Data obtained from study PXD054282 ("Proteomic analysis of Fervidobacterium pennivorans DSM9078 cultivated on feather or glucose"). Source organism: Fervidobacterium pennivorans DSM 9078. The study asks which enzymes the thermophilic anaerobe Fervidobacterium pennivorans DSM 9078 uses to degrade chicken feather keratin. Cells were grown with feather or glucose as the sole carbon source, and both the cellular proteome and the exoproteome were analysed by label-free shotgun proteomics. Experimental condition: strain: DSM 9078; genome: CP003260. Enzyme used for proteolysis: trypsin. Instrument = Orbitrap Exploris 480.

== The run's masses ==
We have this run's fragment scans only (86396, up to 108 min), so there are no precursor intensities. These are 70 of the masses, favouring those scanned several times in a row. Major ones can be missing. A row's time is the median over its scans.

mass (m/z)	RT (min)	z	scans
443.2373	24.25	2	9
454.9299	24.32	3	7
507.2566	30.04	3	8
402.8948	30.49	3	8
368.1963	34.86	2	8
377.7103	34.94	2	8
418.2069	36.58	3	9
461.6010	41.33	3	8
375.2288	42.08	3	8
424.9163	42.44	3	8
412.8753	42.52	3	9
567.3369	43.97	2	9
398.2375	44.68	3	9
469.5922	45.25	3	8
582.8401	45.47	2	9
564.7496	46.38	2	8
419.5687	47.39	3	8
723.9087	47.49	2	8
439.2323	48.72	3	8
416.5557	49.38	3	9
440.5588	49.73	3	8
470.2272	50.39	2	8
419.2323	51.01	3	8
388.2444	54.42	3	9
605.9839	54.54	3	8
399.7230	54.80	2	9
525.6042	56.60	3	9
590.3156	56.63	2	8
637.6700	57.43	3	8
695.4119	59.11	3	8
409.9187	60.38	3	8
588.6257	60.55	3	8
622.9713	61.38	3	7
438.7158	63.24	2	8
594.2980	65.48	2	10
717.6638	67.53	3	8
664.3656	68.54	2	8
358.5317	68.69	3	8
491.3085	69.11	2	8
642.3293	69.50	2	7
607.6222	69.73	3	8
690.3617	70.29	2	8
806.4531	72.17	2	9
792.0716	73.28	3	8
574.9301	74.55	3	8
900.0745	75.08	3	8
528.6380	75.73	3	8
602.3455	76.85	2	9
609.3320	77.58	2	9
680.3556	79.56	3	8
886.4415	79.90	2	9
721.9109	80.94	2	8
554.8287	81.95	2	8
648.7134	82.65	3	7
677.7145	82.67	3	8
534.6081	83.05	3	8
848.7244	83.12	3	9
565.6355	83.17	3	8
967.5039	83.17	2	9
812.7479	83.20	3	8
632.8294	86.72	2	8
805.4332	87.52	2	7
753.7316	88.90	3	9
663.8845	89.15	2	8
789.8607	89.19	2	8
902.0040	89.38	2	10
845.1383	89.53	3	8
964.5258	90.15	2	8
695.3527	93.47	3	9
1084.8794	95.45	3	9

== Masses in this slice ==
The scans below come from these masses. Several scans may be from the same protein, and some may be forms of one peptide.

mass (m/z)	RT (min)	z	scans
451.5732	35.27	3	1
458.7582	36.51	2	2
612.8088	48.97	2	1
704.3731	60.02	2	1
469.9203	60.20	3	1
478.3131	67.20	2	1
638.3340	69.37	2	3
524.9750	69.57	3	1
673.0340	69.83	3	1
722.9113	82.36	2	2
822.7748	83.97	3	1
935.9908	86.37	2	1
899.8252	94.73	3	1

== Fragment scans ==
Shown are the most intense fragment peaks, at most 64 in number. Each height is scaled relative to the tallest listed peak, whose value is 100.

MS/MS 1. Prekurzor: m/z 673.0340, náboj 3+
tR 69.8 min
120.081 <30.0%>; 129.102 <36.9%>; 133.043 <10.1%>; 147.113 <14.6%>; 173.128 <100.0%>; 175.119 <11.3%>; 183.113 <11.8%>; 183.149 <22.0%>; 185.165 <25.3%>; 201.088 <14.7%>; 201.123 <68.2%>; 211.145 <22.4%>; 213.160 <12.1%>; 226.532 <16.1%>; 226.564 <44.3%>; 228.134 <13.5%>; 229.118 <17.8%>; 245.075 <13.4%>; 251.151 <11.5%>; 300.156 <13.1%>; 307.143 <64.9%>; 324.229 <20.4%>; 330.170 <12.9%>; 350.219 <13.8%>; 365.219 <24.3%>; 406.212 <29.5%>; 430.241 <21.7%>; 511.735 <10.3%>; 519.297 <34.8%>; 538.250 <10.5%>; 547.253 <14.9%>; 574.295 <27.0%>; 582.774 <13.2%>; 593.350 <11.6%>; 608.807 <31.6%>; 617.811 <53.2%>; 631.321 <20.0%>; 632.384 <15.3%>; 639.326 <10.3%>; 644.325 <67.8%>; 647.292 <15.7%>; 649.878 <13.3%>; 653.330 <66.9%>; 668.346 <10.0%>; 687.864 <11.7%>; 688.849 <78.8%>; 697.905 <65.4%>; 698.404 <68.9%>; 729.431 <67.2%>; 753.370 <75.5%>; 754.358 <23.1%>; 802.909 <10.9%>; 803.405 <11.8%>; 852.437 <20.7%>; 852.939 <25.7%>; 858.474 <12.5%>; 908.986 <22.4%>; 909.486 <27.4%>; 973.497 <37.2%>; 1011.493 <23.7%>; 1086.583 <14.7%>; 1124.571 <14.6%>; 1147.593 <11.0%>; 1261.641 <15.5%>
Suggested sequence: TVLSEIIHISQQHTPTGR
Estimated confidence: 99%
Ions assigned: 173.128 (a2); 175.119 (y1); 183.113 (b2-H2O); 201.123 (b2); 430.241 (y4); 631.321 (y11^2+); 668.346 (y6); 687.864 (y12^2+); 852.437 (y15^2+); 852.939 (y15^2+ iso1); 908.986 (y16^2+); 909.486 (y16^2+ iso1); 1011.493 (y9); 1124.571 (y10); 1261.641 (y11)

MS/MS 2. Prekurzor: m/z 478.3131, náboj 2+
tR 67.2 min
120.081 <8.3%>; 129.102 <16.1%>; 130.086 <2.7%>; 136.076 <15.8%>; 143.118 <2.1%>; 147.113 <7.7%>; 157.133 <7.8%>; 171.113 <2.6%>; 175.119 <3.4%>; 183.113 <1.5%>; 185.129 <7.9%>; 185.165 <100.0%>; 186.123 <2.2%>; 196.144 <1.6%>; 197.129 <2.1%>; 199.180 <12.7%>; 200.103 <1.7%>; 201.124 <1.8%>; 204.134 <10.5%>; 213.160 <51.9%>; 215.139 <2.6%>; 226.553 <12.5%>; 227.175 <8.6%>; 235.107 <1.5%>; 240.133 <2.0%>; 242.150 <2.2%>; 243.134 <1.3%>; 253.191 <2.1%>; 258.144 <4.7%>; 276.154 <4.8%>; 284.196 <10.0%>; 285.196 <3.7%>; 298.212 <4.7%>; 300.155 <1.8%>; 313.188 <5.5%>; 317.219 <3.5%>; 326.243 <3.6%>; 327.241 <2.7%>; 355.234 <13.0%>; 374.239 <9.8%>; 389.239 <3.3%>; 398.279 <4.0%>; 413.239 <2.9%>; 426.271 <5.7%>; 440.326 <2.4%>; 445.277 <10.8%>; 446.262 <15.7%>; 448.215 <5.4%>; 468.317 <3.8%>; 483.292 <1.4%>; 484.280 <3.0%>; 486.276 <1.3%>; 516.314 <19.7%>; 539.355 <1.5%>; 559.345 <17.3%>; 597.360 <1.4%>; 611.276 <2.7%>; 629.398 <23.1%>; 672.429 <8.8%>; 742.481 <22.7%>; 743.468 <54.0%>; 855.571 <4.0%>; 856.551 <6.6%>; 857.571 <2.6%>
Suggested sequence: VIAIIGLEK
Estimated confidence: 99%
Ions assigned: 129.102 (y1-H2O); 130.086 (y1-NH3); 143.118 (IG-CO internal); 147.113 (y1); 157.133 (IA-CO internal); 171.113 (IG internal); 185.129 (IA internal); 185.165 (a2); 199.180 (II-CO internal); 213.160 (b2); 215.139 (LE-CO internal); 227.175 (II internal); 243.134 (LE internal); 258.144 (y2-H2O); 276.154 (y2); 284.196 (b3); 298.212 (IAI internal); 300.155 (GLE internal); 355.234 (AIIG internal); 389.239 (y3); 413.239 (IGLE internal); 446.262 (y4); 559.345 (y5); 672.429 (y6); 743.468 (y7); 856.551 (y8)
Likely interfering peptide: VLILAAGLGK, 2+, precursor 477.82. Ions: 204.134 (y2); 317.219 (y3); 326.243 (b3); 374.239 (y4); 445.277 (y5); 516.314 (y6); 629.398 (y7); 742.481 (y8); 855.571 (y9)

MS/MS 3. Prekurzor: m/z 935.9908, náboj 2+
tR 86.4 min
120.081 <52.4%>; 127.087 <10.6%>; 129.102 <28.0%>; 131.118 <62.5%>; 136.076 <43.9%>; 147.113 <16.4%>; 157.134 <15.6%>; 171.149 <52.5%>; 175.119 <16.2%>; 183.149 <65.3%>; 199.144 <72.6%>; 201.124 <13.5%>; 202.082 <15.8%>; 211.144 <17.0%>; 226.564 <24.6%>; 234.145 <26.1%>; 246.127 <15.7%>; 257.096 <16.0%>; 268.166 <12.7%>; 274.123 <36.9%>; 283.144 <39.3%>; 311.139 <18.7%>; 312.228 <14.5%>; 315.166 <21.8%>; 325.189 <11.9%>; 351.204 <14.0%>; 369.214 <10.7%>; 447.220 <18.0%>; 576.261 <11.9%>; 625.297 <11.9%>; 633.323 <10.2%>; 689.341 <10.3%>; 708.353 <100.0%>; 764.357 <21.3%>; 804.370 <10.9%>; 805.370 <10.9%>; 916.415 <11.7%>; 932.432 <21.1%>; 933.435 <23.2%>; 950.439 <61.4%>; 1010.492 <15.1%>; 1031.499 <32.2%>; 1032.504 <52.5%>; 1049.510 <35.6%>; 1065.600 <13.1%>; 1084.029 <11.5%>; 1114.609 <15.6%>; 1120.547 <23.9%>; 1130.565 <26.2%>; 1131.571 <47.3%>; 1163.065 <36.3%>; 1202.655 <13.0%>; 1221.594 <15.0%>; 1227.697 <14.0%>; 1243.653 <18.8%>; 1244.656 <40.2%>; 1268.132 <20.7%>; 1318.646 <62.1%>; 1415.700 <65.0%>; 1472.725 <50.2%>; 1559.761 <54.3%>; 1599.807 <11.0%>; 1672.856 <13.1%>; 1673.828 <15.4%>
Suggested sequence: VVLSGPPTAVWMEETVR
Estimated confidence: 99%
Ions assigned: 171.149 (a2); 175.119 (y1); 199.144 (b2); 201.124 (LS internal); 312.228 (b3); 369.214 (PTAV internal); 633.323 (y5); 708.353 (y12^2+); 764.357 (y6); 932.432 (y7-H2O); 933.435 (y7-H2O iso1); 950.439 (y7); 1031.499 (y8-H2O); 1049.510 (y8); 1120.547 (y9); 1221.594 (y10); 1318.646 (y11); 1415.700 (y12); 1472.725 (y13); 1559.761 (y14)
Likely interfering peptide: FYSNLLVVQDLENGEK, 2+, precursor 934.47. Ions: 147.113 (y1); 311.139 (b2); 447.220 (y4); 576.261 (y5); 625.297 (b5); 804.370 (y7); 1130.565 (y10); 1243.653 (y11)

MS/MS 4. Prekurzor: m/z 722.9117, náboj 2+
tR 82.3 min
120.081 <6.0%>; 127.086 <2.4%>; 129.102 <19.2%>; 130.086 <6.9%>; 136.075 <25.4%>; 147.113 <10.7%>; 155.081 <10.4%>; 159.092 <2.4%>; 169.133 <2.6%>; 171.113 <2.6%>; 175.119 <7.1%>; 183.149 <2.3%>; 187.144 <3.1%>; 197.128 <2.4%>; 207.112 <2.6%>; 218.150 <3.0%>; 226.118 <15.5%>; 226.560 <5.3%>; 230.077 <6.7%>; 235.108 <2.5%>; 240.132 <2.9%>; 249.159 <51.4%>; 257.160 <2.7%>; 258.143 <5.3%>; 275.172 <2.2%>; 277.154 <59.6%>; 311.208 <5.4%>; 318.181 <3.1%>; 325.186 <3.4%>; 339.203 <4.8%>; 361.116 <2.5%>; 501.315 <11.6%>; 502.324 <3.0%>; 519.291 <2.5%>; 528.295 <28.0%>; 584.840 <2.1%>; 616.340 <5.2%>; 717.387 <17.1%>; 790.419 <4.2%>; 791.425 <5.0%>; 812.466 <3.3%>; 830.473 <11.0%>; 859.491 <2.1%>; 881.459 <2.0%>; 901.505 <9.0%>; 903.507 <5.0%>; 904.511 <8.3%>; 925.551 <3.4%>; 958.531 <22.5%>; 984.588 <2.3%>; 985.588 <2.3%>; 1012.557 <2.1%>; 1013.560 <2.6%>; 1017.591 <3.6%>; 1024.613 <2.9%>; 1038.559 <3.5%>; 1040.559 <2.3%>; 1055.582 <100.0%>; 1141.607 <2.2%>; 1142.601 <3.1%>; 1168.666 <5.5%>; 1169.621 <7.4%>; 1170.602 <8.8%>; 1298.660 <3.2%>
Suggested sequence: IYIPGALTDNVLR
Estimated confidence: 99%
Ions assigned: 127.086 (PG-CO internal); 136.075 (immonium Y); 155.081 (PG internal); 175.119 (y1); 226.118 (PGA internal); 230.077 (DN internal); 249.159 (a2); 277.154 (b2); 339.203 (IPGA internal); 501.315 (y4); 519.291 (y10-H2O^2+); 528.295 (y10^2+); 584.840 (y11^2+); 616.340 (y5); 717.387 (y6); 812.466 (y7-H2O); 830.473 (y7); 901.505 (y8); 958.531 (y9); 1038.559 (y10-NH3); 1055.582 (y10); 1168.666 (y11)

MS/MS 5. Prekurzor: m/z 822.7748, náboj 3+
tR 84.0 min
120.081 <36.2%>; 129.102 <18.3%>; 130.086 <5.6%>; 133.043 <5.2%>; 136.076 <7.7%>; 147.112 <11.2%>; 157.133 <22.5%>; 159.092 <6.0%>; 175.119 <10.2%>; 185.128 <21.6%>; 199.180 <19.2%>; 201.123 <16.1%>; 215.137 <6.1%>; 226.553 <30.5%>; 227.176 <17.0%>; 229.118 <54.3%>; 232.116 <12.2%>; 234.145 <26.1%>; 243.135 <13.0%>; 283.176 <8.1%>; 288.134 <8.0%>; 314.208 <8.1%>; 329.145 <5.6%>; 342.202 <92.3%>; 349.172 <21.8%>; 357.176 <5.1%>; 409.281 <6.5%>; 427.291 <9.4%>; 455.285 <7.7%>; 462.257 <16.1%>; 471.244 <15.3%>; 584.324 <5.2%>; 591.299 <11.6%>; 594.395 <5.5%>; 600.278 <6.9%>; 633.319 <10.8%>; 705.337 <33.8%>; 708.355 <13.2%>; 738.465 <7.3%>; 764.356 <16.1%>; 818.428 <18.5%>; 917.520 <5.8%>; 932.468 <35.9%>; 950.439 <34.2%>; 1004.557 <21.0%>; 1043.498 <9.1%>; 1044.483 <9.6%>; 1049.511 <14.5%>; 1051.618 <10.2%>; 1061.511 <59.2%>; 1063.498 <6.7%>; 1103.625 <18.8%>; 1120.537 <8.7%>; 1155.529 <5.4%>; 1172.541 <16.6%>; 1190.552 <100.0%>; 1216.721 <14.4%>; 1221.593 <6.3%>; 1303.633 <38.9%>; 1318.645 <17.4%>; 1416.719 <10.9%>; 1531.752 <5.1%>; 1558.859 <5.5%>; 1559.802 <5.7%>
Compared with scan 3, this peptide measures about 595.34 Da heavier. Shared peaks include scan 3's y5, y6, y7, y8, y9, y10, y11 and y12^2+.
Suggested sequence: ALEPGKVVLSGPPTAVWMEETVR
Estimated confidence: 90%
Ions assigned: 157.133 (a2); 159.092 (immonium W); 175.119 (y1); 185.128 (b2); 633.319 (y5); 708.355 (y12^2+); 764.356 (y6); 950.439 (y7); 1049.511 (y8); 1051.618 (b11); 1120.537 (y9); 1221.593 (y10); 1318.645 (y11)
Likely interfering peptide: LDLLEENLNELDSK, 2+, precursor 822.92. Ions: 147.112 (y1); 229.118 (b2); 234.145 (y2); 342.202 (b3); 349.172 (y3); 455.285 (b4); 462.257 (y4); 584.324 (b5); 591.299 (y5); 705.337 (y6); 818.428 (y7); 932.468 (y8); 1061.511 (y9); 1190.552 (y10); 1303.633 (y11); 1416.719 (y12); 1531.752 (y13)

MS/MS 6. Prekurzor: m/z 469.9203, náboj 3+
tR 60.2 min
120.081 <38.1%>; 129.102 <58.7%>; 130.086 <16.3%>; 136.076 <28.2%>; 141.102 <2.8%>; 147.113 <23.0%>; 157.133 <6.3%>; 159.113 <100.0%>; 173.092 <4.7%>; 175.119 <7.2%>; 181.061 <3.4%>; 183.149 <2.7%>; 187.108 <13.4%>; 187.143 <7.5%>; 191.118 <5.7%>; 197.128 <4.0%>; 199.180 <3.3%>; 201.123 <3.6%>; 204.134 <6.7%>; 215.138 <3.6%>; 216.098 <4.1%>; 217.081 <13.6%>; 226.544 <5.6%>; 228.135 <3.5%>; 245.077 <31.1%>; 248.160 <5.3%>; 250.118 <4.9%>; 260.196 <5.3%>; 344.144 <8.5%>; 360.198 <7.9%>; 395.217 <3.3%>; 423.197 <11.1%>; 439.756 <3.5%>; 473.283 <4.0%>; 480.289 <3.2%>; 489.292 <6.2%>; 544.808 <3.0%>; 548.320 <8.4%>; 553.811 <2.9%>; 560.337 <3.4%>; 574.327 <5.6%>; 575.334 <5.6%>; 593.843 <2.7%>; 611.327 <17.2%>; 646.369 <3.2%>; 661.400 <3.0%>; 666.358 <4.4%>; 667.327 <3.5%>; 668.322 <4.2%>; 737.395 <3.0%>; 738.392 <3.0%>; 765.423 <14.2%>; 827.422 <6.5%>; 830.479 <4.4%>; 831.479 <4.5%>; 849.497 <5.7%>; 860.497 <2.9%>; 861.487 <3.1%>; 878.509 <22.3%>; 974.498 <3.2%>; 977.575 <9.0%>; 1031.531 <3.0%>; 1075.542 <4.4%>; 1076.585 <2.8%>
Suggested sequence: SVDEVIVRDFTK
Estimated confidence: 99%
Ions assigned: 120.081 (immonium F); 129.102 (y1-H2O); 130.086 (y1-NH3); 147.113 (y1); 159.113 (a2); 187.108 (b2); 217.081 (DE-CO internal); 245.077 (DE internal); 248.160 (y2); 344.144 (VDE internal); 439.756 (y7^2+); 480.289 (y8-H2O^2+); 489.292 (y8^2+); 544.808 (y9-H2O^2+); 553.811 (y9^2+); 611.327 (y10^2+); 666.358 (y5); 765.423 (y6); 860.497 (y7-H2O); 861.487 (y7-NH3); 878.509 (y7); 977.575 (y8)

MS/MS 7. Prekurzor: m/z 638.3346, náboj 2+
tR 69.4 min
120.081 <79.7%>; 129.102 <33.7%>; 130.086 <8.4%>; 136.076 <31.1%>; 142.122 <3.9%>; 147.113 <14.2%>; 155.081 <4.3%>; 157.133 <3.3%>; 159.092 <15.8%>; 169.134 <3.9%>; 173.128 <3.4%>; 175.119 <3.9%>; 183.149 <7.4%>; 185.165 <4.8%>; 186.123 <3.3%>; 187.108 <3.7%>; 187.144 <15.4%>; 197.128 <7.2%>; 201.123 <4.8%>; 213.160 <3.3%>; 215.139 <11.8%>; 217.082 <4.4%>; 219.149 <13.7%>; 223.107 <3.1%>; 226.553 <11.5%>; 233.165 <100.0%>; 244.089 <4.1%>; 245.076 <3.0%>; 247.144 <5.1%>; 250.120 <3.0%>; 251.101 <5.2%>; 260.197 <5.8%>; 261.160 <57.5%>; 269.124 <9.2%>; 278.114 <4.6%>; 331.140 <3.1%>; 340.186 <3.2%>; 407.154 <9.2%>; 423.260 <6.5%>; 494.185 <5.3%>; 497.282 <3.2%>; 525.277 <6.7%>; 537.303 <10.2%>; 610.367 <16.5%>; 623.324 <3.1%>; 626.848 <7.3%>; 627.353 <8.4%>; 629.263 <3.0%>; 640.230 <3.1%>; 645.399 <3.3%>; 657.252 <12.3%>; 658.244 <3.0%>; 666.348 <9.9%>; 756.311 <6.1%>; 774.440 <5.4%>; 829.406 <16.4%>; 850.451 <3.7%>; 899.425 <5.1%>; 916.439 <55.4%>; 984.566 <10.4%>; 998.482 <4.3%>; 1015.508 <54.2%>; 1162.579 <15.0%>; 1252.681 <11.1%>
Suggested sequence: IFVSYENYIK
Estimated confidence: 99%
Ions assigned: 120.081 (immonium F); 129.102 (y1-H2O); 130.086 (y1-NH3); 136.076 (immonium Y); 147.113 (y1); 187.108 (VS internal); 219.149 (FV-CO internal); 223.107 (SY-CO internal); 233.165 (a2); 247.144 (FV internal); 250.120 (NY-CO internal); 251.101 (SY internal); 260.197 (y2); 261.160 (b2); 278.114 (NY internal); 407.154 (YEN internal); 423.260 (y3); 494.185 (SYEN internal); 537.303 (y4); 666.348 (y5); 829.406 (y6); 916.439 (y7); 1015.508 (y8); 1162.579 (y9)

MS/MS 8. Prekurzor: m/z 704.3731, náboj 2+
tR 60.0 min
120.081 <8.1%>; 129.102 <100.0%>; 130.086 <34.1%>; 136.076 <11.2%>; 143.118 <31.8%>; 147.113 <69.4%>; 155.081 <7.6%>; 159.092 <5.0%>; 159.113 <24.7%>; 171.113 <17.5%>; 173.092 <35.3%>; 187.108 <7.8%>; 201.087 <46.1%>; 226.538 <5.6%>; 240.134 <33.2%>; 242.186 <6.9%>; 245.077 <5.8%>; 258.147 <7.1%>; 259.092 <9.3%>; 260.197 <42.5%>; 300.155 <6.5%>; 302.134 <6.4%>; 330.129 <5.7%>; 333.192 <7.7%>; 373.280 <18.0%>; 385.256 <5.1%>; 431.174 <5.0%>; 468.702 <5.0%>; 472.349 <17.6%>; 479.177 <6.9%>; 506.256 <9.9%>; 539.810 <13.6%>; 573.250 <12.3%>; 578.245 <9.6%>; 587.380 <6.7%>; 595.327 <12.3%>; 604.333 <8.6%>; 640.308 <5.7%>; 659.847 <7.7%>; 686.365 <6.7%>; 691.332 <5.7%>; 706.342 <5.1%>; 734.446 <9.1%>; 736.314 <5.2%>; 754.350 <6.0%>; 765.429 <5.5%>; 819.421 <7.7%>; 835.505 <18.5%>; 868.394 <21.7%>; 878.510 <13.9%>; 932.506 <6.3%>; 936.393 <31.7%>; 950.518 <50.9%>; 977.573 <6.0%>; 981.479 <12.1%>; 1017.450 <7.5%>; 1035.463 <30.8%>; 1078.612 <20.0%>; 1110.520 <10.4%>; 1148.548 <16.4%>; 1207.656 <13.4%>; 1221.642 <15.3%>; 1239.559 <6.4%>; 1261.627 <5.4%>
Same neutral mass as scan 6, in a different charge state and at about the same time. The peaks in common include that scan's b2, y1, y6, y7 and y8.
Suggested sequence: SVDEVIVRDFTK
Estimated confidence: 90%
Ions assigned: 120.081 (immonium F); 129.102 (y1-H2O); 130.086 (y1-NH3); 147.113 (y1); 159.113 (a2); 187.108 (b2); 302.134 (b3); 431.174 (b4); 765.429 (y6); 878.510 (y7); 977.573 (y8); 1221.642 (y10); 1261.627 (b11)
Likely interfering peptide: GLEEINNGSYWK, 2+, precursor 705.34. Ions: 171.113 (b2); 300.155 (b3); 333.192 (y2); 640.308 (y5); 754.350 (y6); 868.394 (y7); 981.479 (y8); 1110.520 (y9); 1239.559 (y10)

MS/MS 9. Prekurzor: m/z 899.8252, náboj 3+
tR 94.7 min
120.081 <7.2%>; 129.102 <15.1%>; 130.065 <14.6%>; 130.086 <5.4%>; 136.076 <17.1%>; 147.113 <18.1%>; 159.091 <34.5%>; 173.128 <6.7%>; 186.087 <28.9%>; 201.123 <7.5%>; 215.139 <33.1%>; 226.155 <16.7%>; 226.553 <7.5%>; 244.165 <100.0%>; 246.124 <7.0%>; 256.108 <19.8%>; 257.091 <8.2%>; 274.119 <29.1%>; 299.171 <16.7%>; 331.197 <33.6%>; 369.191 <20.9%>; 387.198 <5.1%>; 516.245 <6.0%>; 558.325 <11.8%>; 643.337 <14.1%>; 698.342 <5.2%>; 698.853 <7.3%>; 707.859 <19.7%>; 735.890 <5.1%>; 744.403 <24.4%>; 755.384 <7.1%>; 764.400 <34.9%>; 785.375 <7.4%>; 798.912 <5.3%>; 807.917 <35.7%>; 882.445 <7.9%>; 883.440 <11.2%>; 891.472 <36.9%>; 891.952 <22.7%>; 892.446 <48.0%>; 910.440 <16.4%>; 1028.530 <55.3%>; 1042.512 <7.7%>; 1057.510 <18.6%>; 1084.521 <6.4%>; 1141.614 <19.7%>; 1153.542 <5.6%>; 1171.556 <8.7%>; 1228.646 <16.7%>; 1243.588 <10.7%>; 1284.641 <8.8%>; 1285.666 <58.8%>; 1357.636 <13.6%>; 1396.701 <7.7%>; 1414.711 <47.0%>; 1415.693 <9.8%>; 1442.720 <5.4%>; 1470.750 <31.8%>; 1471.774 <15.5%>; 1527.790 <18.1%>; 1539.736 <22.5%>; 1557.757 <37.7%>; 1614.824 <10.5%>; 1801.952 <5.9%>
Suggested sequence: ANIIGITVNPFSPTGYVLNSHEIIK
Estimated confidence: 60%
Lower-ranked matches: anything else [40%]
Ions assigned: 120.081 (immonium F); 129.102 (y1-H2O); 130.086 (y1-NH3); 136.076 (immonium Y); 147.113 (y1); 186.087 (b2); 299.171 (b3); 1801.952 (y16)

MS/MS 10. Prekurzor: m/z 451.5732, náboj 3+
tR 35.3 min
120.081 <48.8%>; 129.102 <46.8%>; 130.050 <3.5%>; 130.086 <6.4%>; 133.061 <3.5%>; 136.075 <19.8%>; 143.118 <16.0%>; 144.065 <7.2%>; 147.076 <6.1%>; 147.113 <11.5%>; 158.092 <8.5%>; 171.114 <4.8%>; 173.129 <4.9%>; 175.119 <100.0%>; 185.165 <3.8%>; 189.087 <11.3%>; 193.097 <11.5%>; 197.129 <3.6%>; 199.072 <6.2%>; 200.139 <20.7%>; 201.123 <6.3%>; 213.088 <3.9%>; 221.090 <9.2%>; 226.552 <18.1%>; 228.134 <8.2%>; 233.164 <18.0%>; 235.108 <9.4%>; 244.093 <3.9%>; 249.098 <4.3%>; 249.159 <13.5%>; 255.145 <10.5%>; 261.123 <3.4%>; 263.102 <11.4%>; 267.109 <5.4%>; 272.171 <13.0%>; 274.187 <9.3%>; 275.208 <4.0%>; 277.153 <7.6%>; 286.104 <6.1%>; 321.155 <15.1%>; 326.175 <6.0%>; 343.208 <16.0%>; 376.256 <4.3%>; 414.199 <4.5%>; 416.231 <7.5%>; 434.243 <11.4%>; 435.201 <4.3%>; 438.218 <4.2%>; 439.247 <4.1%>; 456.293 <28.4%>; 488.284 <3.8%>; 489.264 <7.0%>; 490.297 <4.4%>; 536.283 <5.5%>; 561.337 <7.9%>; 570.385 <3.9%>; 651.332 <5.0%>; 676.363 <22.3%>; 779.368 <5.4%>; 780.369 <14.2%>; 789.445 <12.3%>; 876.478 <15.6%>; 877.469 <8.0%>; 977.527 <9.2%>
Suggested sequence: IFDTSLDANTKK
Estimated confidence: 99%
Ions assigned: 120.081 (immonium F); 129.102 (y1-H2O); 130.086 (y1-NH3); 147.113 (y1); 233.164 (a2); 275.208 (y2); 376.256 (y3); 414.199 (LDAN internal); 489.264 (y9^2+); 490.297 (y4); 561.337 (y5); 676.363 (y6); 789.445 (y7); 876.478 (y8); 977.527 (y9)

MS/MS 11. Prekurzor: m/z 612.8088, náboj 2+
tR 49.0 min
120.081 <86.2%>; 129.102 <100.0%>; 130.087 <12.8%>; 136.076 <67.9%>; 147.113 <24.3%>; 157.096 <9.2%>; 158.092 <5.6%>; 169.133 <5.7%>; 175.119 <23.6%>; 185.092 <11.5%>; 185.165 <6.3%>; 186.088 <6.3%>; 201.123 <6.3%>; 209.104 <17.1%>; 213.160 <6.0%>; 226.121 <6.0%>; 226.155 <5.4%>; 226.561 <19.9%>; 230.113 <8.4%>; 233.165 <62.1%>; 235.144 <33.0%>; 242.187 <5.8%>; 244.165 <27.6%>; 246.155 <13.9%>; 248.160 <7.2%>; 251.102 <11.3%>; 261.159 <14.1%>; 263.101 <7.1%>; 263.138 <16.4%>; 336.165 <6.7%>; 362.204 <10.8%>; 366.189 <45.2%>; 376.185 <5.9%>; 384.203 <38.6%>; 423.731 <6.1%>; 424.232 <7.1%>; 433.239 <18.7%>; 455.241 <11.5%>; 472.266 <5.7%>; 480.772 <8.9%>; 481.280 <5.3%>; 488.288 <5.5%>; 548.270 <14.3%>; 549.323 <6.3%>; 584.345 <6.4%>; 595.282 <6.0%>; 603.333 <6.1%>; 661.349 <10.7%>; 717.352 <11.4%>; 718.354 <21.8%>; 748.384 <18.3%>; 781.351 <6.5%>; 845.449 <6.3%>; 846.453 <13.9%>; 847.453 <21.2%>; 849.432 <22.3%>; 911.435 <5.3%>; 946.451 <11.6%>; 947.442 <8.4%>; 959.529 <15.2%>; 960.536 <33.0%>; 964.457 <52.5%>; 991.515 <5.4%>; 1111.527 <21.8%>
Against scan 10, this peptide measures about 128.09 Da lighter. Recurring here: scan 10's y1. Shifted by that mass: scan 10's y3 to 248.160 (y2 here), y4 to 362.204 (y3 here), y5 to 433.239 (y4 here), y6 to 548.270 (y5 here), y7 to 661.349 (y6 here).
Suggested sequence: IFDTSLDANTK
Estimated confidence: 99%
Ions assigned: 120.081 (immonium F); 129.102 (y1-H2O); 130.087 (y1-NH3); 147.113 (y1); 233.165 (a2); 248.160 (y2); 261.159 (b2); 362.204 (y3); 376.185 (b3); 433.239 (y4); 548.270 (y5); 661.349 (y6); 748.384 (y7); 849.432 (y8); 946.451 (y9-H2O); 964.457 (y9); 1111.527 (y10)

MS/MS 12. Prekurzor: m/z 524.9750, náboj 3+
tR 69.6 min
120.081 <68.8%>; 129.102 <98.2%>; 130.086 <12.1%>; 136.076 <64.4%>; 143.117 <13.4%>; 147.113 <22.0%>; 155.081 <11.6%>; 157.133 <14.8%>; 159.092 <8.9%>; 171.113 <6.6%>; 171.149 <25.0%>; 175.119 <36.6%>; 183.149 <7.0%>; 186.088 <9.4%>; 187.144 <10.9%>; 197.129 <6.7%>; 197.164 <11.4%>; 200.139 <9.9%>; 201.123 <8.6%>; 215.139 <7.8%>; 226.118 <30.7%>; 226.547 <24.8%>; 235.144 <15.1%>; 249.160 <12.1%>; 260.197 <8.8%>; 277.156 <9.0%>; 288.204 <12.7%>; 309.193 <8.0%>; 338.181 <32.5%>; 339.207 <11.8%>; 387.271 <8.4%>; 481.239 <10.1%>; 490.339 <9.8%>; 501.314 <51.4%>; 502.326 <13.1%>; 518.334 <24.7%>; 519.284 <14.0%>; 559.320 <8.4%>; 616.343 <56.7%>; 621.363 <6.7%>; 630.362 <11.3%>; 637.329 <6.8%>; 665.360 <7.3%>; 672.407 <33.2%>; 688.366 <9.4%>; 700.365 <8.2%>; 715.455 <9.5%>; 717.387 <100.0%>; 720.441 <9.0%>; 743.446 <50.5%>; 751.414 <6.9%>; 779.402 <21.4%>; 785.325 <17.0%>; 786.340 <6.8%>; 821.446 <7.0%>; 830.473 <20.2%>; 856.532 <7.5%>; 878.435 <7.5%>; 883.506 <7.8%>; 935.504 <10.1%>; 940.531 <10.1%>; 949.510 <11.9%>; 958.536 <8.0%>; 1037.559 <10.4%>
Compared with scan 4, this peptide measures about 128.09 Da heavier. Recurring here: scan 4's y1, y4, y5, y6, y7 and y9.
Suggested sequence: KIYIPGALTDNVLR
Estimated confidence: 99%
Ions assigned: 136.076 (immonium Y); 155.081 (PG internal); 175.119 (y1); 187.144 (LT-CO internal); 197.129 (LT-H2O internal); 215.139 (LT internal); 226.118 (PGA internal); 249.160 (IY-CO internal); 277.156 (IY internal); 288.204 (y2); 387.271 (y3); 490.339 (a4); 501.314 (y4); 518.334 (b4); 616.343 (y5); 672.407 (b6); 700.365 (y6-NH3); 715.455 (a7); 717.387 (y6); 743.446 (b7); 830.473 (y7); 856.532 (b8); 883.506 (y8-H2O); 940.531 (y9-H2O); 958.536 (y9)

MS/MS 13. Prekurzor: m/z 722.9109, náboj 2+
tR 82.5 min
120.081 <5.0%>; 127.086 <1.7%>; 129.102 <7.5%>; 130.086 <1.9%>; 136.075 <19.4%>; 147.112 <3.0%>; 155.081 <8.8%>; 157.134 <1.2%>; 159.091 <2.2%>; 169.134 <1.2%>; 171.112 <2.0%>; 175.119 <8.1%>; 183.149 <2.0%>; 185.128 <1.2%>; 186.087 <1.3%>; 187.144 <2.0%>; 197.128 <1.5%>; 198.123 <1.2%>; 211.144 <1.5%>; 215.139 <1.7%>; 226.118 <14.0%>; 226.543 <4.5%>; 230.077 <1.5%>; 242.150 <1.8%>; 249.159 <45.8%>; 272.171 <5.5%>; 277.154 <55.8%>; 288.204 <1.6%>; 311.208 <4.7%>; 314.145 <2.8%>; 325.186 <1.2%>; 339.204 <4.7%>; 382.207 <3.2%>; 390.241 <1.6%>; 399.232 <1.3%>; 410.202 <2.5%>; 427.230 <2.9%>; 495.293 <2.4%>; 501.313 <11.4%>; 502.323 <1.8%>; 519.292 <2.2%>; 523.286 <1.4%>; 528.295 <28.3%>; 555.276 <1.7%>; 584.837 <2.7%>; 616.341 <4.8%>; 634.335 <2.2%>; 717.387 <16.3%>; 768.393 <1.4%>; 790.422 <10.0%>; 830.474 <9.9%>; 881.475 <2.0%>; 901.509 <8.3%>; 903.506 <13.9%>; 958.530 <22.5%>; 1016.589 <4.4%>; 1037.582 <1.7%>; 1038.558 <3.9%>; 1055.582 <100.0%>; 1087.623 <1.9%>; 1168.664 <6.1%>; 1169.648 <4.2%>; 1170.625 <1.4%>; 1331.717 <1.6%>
The same precursor as scan 4 and at about the same time. Shared peaks include that scan's y6, y7, y8, y9, y10, y10^2+, y11 and y11^2+.
Suggested sequence: IYIPGALTDNVLR
Estimated confidence: 99%
Ions assigned: 127.086 (PG-CO internal); 136.075 (immonium Y); 155.081 (PG internal); 157.134 (AL-CO internal); 175.119 (y1); 183.149 (IP-CO internal); 185.128 (AL internal); 187.144 (LT-CO internal); 197.128 (LT-H2O internal); 211.144 (IP internal); 215.139 (LT internal); 226.118 (PGA internal); 230.077 (DN internal); 249.159 (a2); 277.154 (b2); 288.204 (y2); 339.204 (IPGA internal); 390.241 (b3); 501.313 (y4); 519.292 (y10-H2O^2+); 528.295 (y10^2+); 555.276 (PGALTD internal); 584.837 (y11^2+); 616.341 (y5); 717.387 (y6); 830.474 (y7); 901.509 (y8); 958.530 (y9); 1038.558 (y10-NH3); 1055.582 (y10); 1168.664 (y11); 1331.717 (y12)
Likely interfering peptide: LGANAILGVSMAVAR, 2+, precursor 721.91. Ions: 171.112 (b2); 242.150 (b3); 427.230 (b5); 634.335 (y6); 790.422 (y8); 903.506 (y9); 1016.589 (y10); 1087.623 (y11)

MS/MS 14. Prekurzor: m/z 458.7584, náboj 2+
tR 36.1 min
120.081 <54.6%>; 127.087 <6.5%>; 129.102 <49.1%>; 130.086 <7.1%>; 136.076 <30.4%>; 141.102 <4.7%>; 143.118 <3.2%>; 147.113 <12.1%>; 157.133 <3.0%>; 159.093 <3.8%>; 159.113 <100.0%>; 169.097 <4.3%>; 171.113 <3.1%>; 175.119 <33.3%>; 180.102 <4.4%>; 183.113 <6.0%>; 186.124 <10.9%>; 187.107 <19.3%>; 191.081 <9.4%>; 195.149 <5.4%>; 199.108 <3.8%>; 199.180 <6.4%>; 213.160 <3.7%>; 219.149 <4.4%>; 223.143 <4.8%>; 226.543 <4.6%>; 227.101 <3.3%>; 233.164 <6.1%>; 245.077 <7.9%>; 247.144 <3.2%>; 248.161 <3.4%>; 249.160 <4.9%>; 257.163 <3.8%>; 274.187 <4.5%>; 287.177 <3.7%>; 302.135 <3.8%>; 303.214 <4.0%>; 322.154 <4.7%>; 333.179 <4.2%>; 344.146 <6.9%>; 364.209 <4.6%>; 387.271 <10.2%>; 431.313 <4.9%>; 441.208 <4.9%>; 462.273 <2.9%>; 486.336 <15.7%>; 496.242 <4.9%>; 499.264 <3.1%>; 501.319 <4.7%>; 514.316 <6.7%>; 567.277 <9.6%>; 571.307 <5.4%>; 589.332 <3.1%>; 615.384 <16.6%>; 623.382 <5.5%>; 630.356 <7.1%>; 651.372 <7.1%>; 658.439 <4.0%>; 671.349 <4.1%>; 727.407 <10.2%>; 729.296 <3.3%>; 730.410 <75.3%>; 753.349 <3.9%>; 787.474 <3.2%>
Relative to scan 8, the neutral mass is about 491.23 Da lighter. Shared peaks include that scan's b2 and b3. Shifted by that mass: that scan's y7 to 387.271 (y3 here), y8 to 486.336 (y4 here), y10 to 730.410 (y6 here).
Suggested sequence: SVDEVIVR
Estimated confidence: 99%
Ions assigned: 159.113 (a2); 169.097 (b2-H2O); 175.119 (y1); 187.107 (b2); 213.160 (VI internal); 245.077 (DE internal); 257.163 (y2-NH3); 274.187 (y2); 302.135 (b3); 344.146 (VDE internal); 387.271 (y3); 486.336 (y4); 615.384 (y5); 730.410 (y6)

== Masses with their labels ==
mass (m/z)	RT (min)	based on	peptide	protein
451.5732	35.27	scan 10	IFDTSLDANTKK	Uncharacterized protein (H9UAY8)
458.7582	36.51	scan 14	SVDEVIVR	Uncharacterized protein (H9UAY8)
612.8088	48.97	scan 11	IFDTSLDANTK	Uncharacterized protein (H9UAY8)
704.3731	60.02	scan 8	SVDEVIVRDFTK	Uncharacterized protein (H9UAY8)
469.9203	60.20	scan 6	SVDEVIVRDFTK	Uncharacterized protein (H9UAY8)
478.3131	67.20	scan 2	VIAIIGLEK	Uncharacterized protein (H9UAY8)
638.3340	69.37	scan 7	IFVSYENYIK	Uncharacterized protein (H9UAY8)
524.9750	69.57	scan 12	KIYIPGALTDNVLR	Uncharacterized protein (H9UAY8)
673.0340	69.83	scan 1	TVLSEIIHISQQHTPTGR	Uncharacterized protein (H9UAY8)
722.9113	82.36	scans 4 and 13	IYIPGALTDNVLR	Uncharacterized protein (H9UAY8)
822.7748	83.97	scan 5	ALEPGKVVLSGPPTAVWMEETVR	Uncharacterized protein (H9UAY8)
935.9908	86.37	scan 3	VVLSGPPTAVWMEETVR	Uncharacterized protein (H9UAY8)
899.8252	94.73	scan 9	ANIIGITVNPFSPTGYVLNSHEIIK (uncertain)	Uncharacterized protein (H9UAY8), if the peptide is right

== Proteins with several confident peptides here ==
- Scans 1, 2, 3, 4, 5, 6, 7, 8, 10, 11, 12, 13 and 14: 11 peptides of Uncharacterized protein (Ferpe_0543, H9UAY8). These scans cover residues 25-33, 96-113, 119-141, 237-261 and 267-288 of its 344 residues. Scan 9 may belong here too.